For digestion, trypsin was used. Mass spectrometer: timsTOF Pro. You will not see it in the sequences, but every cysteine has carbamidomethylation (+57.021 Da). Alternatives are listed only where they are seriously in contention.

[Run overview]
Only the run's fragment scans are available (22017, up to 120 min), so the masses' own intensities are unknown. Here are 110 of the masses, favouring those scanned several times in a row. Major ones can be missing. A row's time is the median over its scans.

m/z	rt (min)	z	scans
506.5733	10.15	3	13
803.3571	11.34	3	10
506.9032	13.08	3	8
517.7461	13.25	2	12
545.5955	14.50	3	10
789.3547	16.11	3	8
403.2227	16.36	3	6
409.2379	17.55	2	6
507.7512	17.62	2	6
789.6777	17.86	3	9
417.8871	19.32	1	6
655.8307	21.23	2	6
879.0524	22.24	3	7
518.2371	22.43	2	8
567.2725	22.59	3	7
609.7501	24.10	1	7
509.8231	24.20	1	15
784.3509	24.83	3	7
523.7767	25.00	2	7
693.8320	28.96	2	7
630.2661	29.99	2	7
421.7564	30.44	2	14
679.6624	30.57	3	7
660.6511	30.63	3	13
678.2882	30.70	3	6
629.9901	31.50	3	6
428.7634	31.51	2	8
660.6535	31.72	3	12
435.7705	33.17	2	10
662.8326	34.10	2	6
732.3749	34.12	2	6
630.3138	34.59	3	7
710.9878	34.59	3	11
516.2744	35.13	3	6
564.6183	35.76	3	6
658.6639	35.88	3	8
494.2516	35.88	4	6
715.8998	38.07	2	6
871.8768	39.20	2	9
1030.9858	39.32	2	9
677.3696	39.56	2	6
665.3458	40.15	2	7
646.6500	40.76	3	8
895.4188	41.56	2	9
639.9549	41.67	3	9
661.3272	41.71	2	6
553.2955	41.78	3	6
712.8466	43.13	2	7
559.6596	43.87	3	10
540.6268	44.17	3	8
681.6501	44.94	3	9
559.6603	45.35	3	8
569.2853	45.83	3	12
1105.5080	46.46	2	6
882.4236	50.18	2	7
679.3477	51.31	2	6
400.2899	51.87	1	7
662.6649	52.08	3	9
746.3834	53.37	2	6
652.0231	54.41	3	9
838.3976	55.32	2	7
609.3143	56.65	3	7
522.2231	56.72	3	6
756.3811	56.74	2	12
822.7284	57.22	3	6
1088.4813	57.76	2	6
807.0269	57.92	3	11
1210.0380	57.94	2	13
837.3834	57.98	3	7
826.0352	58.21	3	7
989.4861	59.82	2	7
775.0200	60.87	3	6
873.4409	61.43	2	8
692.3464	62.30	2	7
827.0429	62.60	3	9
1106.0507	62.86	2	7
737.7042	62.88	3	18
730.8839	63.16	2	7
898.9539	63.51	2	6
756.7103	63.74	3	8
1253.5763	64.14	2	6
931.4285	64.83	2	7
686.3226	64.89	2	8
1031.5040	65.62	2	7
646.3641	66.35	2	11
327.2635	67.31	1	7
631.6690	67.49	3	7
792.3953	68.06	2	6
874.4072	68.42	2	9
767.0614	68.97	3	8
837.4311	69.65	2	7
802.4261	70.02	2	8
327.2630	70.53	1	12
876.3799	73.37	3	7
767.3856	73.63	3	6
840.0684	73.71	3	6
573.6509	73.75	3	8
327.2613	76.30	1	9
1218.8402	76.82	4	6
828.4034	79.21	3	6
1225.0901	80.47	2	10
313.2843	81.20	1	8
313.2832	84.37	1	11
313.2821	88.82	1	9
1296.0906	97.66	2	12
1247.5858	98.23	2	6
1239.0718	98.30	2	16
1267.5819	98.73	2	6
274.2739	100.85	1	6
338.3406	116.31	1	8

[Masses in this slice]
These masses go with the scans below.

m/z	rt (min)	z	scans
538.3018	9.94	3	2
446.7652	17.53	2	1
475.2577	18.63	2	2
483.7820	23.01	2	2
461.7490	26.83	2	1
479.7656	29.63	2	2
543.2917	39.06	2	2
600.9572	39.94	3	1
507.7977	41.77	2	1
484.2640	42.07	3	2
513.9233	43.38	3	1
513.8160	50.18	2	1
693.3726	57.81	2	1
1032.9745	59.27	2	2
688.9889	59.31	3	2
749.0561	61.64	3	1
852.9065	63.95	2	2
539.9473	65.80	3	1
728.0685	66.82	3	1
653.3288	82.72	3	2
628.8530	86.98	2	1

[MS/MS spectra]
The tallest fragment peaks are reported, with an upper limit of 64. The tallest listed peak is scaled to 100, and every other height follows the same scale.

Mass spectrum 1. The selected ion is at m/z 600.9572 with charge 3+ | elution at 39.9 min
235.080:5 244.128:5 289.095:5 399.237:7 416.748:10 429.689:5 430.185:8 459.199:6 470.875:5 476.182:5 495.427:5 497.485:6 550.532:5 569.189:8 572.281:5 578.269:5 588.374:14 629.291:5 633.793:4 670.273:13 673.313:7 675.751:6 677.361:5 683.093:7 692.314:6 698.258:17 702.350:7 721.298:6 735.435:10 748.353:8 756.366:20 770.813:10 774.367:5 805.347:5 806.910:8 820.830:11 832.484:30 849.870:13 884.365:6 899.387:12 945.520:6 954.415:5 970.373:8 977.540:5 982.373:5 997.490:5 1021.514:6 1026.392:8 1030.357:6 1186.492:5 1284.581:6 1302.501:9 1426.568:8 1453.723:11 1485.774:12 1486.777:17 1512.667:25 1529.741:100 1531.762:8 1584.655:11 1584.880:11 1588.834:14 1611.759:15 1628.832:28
Leading candidate: DGVCQSHGQPFGSVVVK
P(correct): 0.80
Other possibilities: n/a
Labelled peaks: a3 244.13, y8++ 416.75, b9-H2O++ 476.18, y6 588.37, b13-H2O++ 670.27, y7 735.44, y14-H2O++ 756.37, y8 832.48, y14 1529.74, y15-NH3 1611.76, y15 1628.83

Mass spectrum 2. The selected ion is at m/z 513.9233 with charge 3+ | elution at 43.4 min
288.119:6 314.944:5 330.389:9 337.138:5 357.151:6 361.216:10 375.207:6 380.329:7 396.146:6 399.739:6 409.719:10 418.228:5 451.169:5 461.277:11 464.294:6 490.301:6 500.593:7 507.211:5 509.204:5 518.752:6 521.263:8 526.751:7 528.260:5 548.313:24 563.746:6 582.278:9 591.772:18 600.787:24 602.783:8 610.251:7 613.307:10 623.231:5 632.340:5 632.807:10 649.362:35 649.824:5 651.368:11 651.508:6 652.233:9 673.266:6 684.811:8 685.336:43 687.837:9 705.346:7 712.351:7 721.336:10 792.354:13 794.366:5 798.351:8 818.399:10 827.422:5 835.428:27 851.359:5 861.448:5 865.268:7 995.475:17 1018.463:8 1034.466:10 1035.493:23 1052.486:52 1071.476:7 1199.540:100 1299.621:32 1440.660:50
Leading candidate: VAAVFGCWTSASRK
P(correct): 0.99
Other possibilities: n/a
Labelled peaks: y7-NH3++ 409.72, y7++ 418.23, y4 461.28, y9++ 526.75, y5 548.31, y10-NH3++ 591.77, y6-NH3 632.34, y6 649.36, y11++ 649.82, y12++ 685.34, b7 705.35, y13-NH3++ 712.35, y7 835.43, y8 995.48, y9-H2O 1034.47, y9 1052.49, y10 1199.54

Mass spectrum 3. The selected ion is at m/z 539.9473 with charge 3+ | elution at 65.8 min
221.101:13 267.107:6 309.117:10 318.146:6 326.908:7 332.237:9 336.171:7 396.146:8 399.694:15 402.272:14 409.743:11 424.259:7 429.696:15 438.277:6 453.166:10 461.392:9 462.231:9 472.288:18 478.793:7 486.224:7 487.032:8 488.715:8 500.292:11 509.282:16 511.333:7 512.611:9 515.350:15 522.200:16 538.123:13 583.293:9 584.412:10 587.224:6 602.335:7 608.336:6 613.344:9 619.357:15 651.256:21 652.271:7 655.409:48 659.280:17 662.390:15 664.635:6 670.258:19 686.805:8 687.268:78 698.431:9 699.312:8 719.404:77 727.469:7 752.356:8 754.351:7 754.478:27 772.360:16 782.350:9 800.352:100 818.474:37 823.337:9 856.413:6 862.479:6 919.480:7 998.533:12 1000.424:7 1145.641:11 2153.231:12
Leading candidate: EHEGSFLVGM[+15.9949]LAALK
P(correct): 0.99
Other possibilities: n/a
Labelled peaks: b2 267.11, internal-GM[+15.9949]L 318.15, b3 396.15, y4 402.27, y8++ 409.74, b4 453.17, y5 515.35, b5-H2O 522.20, y7-CH4SO 655.41, y6 662.39, b6 687.27, y7 719.40, y8-CH4SO 754.48, a7 772.36, b7-H2O 782.35, b7 800.35, y8 818.47

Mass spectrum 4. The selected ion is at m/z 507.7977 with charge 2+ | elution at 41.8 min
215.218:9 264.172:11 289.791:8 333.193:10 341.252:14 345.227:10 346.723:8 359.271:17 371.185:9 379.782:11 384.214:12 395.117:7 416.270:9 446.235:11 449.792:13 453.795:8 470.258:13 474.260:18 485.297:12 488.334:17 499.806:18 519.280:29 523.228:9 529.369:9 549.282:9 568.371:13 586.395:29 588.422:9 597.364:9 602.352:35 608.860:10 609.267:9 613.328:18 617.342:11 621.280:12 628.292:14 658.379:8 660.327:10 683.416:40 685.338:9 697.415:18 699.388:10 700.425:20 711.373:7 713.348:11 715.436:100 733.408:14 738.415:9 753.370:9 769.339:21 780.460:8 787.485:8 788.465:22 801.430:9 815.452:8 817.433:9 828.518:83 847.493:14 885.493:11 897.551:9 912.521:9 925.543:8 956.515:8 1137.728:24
Leading candidate: GELEQVLVK
P(correct): 0.70
Other possibilities: n/a
Labelled peaks: y3-H2O 341.25, y3 359.27, internal-LEQV 470.26, y5 586.40, y6-H2O 697.42, y6 715.44, y7 828.52

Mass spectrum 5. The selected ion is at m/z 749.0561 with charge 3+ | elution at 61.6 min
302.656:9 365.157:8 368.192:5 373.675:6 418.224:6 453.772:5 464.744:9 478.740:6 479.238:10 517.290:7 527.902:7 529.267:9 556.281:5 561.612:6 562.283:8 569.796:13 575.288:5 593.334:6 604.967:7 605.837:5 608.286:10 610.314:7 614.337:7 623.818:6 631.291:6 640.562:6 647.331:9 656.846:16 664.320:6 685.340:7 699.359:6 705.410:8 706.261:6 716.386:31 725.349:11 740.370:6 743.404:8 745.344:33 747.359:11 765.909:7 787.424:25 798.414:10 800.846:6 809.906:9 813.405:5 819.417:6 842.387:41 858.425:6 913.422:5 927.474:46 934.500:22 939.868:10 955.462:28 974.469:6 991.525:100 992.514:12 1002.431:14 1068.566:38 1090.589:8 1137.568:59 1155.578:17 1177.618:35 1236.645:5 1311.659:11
Leading candidate: M[+15.9949]AQRGANPIISVGFAQAAAVEK
P(correct): 0.99
Other possibilities: n/a
Labelled peaks: y5 517.29, b11-NH3++ 569.80, b6 631.29, b13-H2O++ 647.33, y7-NH3 699.36, y7 716.39, b7 745.34, y8 787.42, b8 842.39, b19-NH3++ 927.47, y9 934.50, b9 955.46, y10-NH3 974.47, y10 991.53, b10 1068.57, y11 1090.59, b11-H2O 1137.57, b11 1155.58, y12 1177.62, b12-H2O 1236.65, b13 1311.66

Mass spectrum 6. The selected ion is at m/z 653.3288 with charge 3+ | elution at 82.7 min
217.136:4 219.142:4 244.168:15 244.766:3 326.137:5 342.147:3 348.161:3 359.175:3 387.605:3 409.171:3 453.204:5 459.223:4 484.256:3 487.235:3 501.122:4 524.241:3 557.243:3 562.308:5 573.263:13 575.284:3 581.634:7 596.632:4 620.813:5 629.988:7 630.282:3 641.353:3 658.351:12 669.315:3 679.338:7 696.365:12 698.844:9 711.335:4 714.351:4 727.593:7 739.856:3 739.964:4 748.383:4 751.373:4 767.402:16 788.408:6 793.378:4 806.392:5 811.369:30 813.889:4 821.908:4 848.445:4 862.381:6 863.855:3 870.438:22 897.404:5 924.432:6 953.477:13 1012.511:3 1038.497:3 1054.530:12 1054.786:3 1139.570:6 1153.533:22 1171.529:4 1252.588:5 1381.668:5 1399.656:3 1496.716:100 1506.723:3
Leading candidate: AFPFVDNITWASHIDPK
P(correct): 0.99
Other possibilities: n/a
Labelled peaks: y2 244.17, internal-SHID 453.20, internal-PFVD 459.22, b5 562.31, internal-PFVDN 573.26, y6-NH3 679.34, y6 696.37, y12++ 698.84, y13-NH3++ 739.86, y13++ 748.38, y7 767.40, y14++ 821.91, y15++ 870.44, y8 953.48, y9 1054.53

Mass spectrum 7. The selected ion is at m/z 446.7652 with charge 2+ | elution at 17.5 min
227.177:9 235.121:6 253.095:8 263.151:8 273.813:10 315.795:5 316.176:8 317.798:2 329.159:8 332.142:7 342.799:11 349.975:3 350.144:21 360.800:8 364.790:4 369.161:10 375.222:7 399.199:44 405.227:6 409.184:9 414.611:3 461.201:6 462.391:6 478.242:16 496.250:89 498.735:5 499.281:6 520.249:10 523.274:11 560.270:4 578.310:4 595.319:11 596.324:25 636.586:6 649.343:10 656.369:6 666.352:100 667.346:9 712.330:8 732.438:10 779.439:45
Leading candidate: LLAVPHDK
P(correct): 0.99
Other possibilities: n/a
Labelled peaks: b2 227.18, internal-HD 253.10, internal-PHD 350.14, y3 399.20, internal-AVPH 405.23, y4-H2O 478.24, y4 496.25, y5 595.32, y6 666.35, y7 779.44

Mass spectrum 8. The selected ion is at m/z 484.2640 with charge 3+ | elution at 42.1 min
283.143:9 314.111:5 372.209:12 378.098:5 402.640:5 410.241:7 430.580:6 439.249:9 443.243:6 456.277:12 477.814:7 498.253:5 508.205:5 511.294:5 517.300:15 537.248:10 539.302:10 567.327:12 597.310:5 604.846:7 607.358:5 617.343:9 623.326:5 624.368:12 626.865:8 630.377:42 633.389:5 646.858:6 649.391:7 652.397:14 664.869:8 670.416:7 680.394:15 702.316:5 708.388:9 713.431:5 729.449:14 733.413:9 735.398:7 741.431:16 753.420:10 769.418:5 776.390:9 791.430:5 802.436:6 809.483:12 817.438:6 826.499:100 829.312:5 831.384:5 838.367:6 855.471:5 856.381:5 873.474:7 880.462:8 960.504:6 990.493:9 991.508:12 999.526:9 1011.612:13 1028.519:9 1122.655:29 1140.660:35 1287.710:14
Leading candidate: YFEGKPVIEQIK
P(correct): 0.99
Other possibilities: n/a
Labelled peaks: a2 283.14, y4 517.30, y5 630.38, internal-PVIEQI 680.39, y6 729.45, y7-NH3 809.48, y7 826.50, y9 1011.61, y10-H2O 1122.66, y10 1140.66, y11 1287.71

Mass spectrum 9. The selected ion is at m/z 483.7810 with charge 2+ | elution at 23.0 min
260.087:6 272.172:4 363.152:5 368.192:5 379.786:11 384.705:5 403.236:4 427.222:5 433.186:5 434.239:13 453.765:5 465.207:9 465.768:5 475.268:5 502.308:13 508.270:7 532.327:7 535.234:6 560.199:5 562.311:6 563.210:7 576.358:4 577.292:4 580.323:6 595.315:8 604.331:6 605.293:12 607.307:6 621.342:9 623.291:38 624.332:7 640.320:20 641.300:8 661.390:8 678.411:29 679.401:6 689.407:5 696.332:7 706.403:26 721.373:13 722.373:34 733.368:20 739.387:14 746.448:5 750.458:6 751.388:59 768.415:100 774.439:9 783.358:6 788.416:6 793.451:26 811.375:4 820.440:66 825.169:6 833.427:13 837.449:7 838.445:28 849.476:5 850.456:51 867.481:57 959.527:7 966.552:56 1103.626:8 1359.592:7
Leading candidate: VVFRGFNK
P(correct): 0.99
Other possibilities: n/a
Labelled peaks: y6++ 384.71, y7++ 434.24, precursor-NH3++ 475.27, b4 502.31, y5-NH3 604.33, y5 621.34, b6 706.40, y6-NH3 751.39, y6 768.42, b7 820.44, y7-NH3 850.46, y7 867.48

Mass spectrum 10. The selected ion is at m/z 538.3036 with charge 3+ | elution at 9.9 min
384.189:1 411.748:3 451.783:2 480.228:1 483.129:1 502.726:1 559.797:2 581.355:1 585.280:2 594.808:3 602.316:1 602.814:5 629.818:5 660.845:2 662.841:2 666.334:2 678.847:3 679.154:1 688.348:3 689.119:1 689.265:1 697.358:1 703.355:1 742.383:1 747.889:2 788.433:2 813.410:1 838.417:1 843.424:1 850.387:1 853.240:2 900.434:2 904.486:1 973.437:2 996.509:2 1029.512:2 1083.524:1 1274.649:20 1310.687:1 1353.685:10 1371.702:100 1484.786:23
Leading candidate: KLPASQQASRGLSNR
P(correct): 0.35
Other possibilities: n/a
Labelled peaks: internal-PASQ 384.19, y11++ 602.32, y12 1274.65, y13-H2O 1353.69, y13 1371.70, y14 1484.79

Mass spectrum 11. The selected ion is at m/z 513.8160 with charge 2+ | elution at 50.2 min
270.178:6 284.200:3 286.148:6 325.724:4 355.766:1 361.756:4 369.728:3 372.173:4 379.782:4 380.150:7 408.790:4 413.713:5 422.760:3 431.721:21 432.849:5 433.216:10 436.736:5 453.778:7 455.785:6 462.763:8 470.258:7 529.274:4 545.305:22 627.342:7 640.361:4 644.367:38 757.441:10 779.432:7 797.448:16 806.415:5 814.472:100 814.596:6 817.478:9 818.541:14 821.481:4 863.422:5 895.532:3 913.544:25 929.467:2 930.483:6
Leading candidate: LVGLVLEQR
P(correct): 0.99
Other possibilities: n/a
Labelled peaks: b3 270.18, y2-NH3 286.15, internal-VLEQ 470.26, y4 545.31, y5-NH3 627.34, y5 644.37, y6 757.44, y7-NH3 797.45, y7 814.47, y8-H2O 895.53, y8 913.54

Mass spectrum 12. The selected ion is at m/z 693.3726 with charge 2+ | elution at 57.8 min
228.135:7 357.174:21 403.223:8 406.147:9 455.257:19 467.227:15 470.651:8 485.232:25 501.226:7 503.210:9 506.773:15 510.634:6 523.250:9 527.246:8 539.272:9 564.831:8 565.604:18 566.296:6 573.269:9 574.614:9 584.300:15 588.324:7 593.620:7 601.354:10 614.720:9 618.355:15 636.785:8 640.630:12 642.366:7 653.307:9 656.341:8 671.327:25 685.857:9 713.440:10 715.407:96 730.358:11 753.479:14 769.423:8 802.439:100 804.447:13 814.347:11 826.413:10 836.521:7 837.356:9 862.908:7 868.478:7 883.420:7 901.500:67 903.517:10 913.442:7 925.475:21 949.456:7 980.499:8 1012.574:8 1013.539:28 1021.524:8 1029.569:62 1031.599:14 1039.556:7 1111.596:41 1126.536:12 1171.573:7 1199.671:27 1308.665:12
Leading candidate: GEAVQVSPPFLGGK
P(correct): 0.99
Other possibilities: n/a
Labelled peaks: b4 357.17, b5-H2O 467.23, b5 485.23, y10-NH3++ 506.77, b6-H2O 566.30, b6 584.30, y6 618.36, y13-NH3++ 656.34, b7 671.33, y7 715.41, y8 802.44, y9 901.50, y10 1029.57, y11-NH3 1111.60, y12 1199.67

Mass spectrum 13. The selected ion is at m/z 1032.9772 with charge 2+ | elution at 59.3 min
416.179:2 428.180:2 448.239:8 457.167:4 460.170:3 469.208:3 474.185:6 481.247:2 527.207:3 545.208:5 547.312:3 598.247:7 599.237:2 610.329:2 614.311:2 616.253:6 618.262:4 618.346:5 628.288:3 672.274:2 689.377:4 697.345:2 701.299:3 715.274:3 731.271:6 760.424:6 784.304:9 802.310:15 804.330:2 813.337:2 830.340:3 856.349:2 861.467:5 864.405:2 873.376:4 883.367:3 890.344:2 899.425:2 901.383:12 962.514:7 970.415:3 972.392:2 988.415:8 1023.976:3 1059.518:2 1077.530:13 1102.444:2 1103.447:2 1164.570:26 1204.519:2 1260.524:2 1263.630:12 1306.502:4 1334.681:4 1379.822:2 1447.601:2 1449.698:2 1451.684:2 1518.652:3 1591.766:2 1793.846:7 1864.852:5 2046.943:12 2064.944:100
Leading candidate: EAASDAADAVSDTTAAAVEATK
P(correct): 0.99
Other possibilities: n/a
Labelled peaks: y4 448.24, b5 474.19, b6-H2O 527.21, y5 547.31, b7-H2O 598.25, b7 616.25, y6 618.35, y7 689.38, b8 731.27, y8 760.42, b9-H2O 784.30, b9 802.31, y9 861.47, b10-H2O 883.37, b10 901.38, y10 962.51, b11-H2O 970.42, b11 988.42, precursor-H2O++ 1023.98, y11-H2O 1059.52, y11 1077.53, b12 1103.45, y12 1164.57, b13 1204.52, y13 1263.63, y14 1334.68, b16 1447.60, y15 1449.70, b17 1518.65, y17 1591.77, y19 1793.85, y20 1864.85, precursor 2064.94

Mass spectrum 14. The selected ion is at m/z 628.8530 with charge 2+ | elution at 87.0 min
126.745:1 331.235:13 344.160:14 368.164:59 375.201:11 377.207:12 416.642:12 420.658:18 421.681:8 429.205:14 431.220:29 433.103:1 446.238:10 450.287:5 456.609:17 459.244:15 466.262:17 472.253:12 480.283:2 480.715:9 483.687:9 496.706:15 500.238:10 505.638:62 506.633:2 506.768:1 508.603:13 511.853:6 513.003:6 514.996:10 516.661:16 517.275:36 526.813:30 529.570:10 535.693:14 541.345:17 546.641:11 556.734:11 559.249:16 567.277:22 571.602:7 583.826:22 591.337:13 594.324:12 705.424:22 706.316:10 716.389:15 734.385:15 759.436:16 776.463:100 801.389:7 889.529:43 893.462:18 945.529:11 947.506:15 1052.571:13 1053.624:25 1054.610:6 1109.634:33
Leading candidate: FGYIANLFALK
P(correct): 0.95
Other possibilities: n/a
Labelled peaks: y3 331.24, b3 368.16, internal-NLF 375.20, internal-ANLF 446.24, y9++ 526.81, y6 705.42, y7-NH3 759.44, y7 776.46, y10 1109.63

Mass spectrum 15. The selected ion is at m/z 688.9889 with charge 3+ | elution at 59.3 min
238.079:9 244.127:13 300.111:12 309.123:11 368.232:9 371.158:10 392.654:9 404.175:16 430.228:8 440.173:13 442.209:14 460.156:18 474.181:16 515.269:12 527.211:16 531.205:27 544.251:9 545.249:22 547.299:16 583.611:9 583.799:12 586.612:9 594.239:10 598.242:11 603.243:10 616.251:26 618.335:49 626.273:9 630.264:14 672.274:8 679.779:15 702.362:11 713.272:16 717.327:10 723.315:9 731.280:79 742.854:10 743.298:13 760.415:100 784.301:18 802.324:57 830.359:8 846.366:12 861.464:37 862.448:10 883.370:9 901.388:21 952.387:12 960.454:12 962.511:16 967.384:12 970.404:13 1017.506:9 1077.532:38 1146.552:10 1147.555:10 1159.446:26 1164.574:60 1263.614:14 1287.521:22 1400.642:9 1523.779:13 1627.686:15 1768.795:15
Same neutral mass as scan 13, at another charge and at about the same time. The peaks in common include that scan's y5, y6, y8, y9, y10, y11, y12 and y13.
Leading candidate: EAASDAADAVSDTTAAAVEATK
P(correct): 0.99
Other possibilities: n/a
Labelled peaks: a3 244.13, y4-H2O 430.23, b5 474.18, b6-H2O 527.21, y5 547.30, b7-H2O 598.24, b7 616.25, y6 618.34, b8-H2O 713.27, b8 731.28, y8 760.42, b9-H2O 784.30, b9 802.32, y9 861.46, b10-H2O 883.37, b10 901.39, y10 962.51, b11-H2O 970.40, y11 1077.53, y12-H2O 1146.55, y12-NH3 1147.56, y12 1164.57, y13 1263.61, b14-H2O 1287.52

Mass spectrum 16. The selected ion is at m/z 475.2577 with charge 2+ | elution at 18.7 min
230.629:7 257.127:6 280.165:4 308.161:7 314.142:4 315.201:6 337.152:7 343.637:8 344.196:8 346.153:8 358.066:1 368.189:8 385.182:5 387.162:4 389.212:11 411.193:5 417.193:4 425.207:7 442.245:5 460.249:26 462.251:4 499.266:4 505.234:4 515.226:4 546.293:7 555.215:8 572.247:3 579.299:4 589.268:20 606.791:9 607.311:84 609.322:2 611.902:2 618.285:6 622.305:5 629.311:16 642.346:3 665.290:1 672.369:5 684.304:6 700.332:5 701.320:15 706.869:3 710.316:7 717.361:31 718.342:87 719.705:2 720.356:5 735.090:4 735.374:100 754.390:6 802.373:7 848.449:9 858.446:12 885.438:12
Leading candidate: no peptide assigned

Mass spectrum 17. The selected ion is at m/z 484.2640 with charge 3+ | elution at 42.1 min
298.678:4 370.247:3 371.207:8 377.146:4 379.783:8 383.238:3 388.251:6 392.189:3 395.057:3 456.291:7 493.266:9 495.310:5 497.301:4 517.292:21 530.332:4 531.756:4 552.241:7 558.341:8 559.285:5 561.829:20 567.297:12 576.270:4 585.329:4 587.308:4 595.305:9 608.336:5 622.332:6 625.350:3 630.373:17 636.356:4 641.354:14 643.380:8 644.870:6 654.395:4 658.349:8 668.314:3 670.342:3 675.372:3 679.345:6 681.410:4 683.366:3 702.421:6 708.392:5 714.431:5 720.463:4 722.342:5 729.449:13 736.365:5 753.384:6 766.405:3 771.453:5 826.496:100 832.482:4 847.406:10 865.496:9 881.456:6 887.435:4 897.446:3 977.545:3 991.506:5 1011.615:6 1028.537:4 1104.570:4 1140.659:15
The same precursor as scan 8 and at about the same time. Shared peaks include that scan's y4, y5, y6, y7, y9 and y10.
Leading candidate: YFEGKPVIEQIK
P(correct): 0.99
Other possibilities: n/a
Labelled peaks: y3 388.25, y9-H2O++ 497.30, y4 517.29, y10-H2O++ 561.83, y5 630.37, b6 722.34, y6 729.45, y7 826.50, y9 1011.62, y10 1140.66

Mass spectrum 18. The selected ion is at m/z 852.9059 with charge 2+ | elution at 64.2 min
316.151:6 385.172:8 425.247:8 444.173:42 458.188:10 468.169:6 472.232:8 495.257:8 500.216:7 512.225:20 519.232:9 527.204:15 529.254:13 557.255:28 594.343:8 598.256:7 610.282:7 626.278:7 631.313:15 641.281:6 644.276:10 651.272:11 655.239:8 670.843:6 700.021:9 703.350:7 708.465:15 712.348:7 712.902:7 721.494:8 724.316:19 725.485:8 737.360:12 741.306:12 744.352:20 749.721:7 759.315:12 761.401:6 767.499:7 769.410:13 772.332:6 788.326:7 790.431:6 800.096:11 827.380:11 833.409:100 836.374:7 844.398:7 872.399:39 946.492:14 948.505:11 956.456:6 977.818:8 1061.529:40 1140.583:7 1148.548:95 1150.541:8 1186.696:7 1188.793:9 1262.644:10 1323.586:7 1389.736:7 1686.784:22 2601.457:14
Leading candidate: DVNDISDLPEM[+15.9949]TLAR
P(correct): 0.90
Other possibilities: n/a
Labelled peaks: internal-DIS 316.15, b4 444.17, b5 557.26, b6-H2O 626.28, b6 644.28, y13-NH3++ 737.36, b7-H2O 741.31, b7 759.32, y7 833.41, precursor-NH3++ 844.40, b8 872.40, y8 946.49, y9 1061.53, y10 1148.55

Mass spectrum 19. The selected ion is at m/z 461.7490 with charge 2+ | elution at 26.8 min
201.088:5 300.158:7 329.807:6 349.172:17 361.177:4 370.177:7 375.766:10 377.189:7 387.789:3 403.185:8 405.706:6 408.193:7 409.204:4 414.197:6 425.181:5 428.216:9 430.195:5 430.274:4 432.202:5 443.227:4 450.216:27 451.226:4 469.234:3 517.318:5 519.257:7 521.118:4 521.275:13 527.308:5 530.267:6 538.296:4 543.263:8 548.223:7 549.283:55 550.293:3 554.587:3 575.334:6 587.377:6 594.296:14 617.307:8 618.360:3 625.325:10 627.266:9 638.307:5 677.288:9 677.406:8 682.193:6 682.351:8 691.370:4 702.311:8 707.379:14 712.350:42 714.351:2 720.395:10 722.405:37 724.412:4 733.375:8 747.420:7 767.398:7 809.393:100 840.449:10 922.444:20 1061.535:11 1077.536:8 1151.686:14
Leading candidate: IPYVTSDK
P(correct): 0.99
Other possibilities: n/a
Labelled peaks: y3 349.17, y4-H2O 432.20, y4 450.22, y5 549.28, y6 712.35, y7 809.39

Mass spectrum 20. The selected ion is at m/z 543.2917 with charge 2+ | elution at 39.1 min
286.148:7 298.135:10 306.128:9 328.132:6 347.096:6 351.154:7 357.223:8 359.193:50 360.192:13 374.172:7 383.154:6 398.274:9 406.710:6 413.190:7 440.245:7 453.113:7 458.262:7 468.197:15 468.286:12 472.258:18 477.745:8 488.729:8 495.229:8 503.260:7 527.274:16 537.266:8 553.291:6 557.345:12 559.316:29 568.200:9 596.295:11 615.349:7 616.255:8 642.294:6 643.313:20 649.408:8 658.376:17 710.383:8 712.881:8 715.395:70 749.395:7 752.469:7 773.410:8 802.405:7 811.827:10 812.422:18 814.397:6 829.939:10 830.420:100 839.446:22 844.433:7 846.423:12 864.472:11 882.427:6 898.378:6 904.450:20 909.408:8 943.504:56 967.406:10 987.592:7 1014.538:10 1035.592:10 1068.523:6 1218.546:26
Leading candidate: AALDGVTVPDK
P(correct): 0.99
Other possibilities: n/a
Labelled peaks: y3 359.19, y8-H2O++ 406.71, y4-H2O 440.25, y4 458.26, y9++ 472.26, b6 527.27, y5 559.32, y6 658.38, y7 715.40, y8-H2O 812.42, y8 830.42, y9 943.50, y10 1014.54

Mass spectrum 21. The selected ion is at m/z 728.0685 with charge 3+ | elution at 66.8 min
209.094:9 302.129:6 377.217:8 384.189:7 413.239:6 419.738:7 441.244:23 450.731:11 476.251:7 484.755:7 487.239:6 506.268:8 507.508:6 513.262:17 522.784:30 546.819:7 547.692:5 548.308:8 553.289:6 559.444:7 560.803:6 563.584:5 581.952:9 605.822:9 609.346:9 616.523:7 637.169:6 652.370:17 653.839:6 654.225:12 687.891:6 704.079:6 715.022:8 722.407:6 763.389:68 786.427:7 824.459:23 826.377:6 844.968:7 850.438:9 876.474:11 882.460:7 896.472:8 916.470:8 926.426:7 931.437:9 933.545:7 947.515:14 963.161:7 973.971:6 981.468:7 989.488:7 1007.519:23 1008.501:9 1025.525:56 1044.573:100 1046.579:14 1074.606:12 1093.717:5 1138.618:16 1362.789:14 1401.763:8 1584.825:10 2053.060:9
Leading candidate: NKPAAAVTAGSGIPAIPAVDFSK
P(correct): 0.90
Other possibilities: n/a
Labelled peaks: b8++ 377.22, b10++ 441.24, b11-NH3++ 476.25, b11++ 484.76, b12++ 513.26, y10++ 522.78, b13-H2O++ 560.80, b14-H2O++ 609.35, b7 652.37, y7 763.39, b9 824.46, y8 876.47, y9 947.52, b12-H2O 1007.52, b12-NH3 1008.50, b12 1025.53, y10 1044.57, b13 1138.62, b16-H2O 1401.76

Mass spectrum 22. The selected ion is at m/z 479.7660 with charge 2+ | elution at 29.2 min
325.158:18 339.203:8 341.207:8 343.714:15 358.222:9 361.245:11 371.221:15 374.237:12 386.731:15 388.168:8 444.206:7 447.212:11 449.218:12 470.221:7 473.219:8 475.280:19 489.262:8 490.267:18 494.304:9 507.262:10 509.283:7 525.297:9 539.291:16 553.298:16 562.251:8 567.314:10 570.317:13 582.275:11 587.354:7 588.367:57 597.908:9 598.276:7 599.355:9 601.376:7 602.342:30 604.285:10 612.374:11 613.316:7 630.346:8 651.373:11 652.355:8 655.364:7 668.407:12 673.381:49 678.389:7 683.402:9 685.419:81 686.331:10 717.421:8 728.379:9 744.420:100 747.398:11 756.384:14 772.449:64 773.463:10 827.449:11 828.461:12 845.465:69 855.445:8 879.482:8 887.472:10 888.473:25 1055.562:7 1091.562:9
Leading candidate: ADSPINLTK
P(correct): 0.99
Other possibilities: n/a
Labelled peaks: y3 361.25, y7++ 386.73, y4 475.28, y5 588.37, b6 598.28, y6-NH3 668.41, y6 685.42, y7 772.45, y8 887.47

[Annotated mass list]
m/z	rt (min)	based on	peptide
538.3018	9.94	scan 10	KLPASQQASRGLSNR (only a guess)
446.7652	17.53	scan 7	LLAVPHDK
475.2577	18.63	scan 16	not assigned
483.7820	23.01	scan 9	VVFRGFNK
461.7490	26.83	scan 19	IPYVTSDK
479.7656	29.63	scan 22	ADSPINLTK
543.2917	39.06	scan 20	AALDGVTVPDK
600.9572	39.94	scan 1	DGVCQSHGQPFGSVVVK (uncertain)
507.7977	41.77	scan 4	GELEQVLVK (uncertain)
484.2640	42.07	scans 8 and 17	YFEGKPVIEQIK
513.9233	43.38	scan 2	VAAVFGCWTSASRK
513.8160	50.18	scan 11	LVGLVLEQR
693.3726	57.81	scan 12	GEAVQVSPPFLGGK
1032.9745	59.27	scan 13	EAASDAADAVSDTTAAAVEATK
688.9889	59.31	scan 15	EAASDAADAVSDTTAAAVEATK
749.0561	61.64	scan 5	M[+15.9949]AQRGANPIISVGFAQAAAVEK
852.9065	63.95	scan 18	DVNDISDLPEM[+15.9949]TLAR
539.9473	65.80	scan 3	EHEGSFLVGM[+15.9949]LAALK
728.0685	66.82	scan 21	NKPAAAVTAGSGIPAIPAVDFSK
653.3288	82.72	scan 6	AFPFVDNITWASHIDPK
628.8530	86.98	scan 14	FGYIANLFALK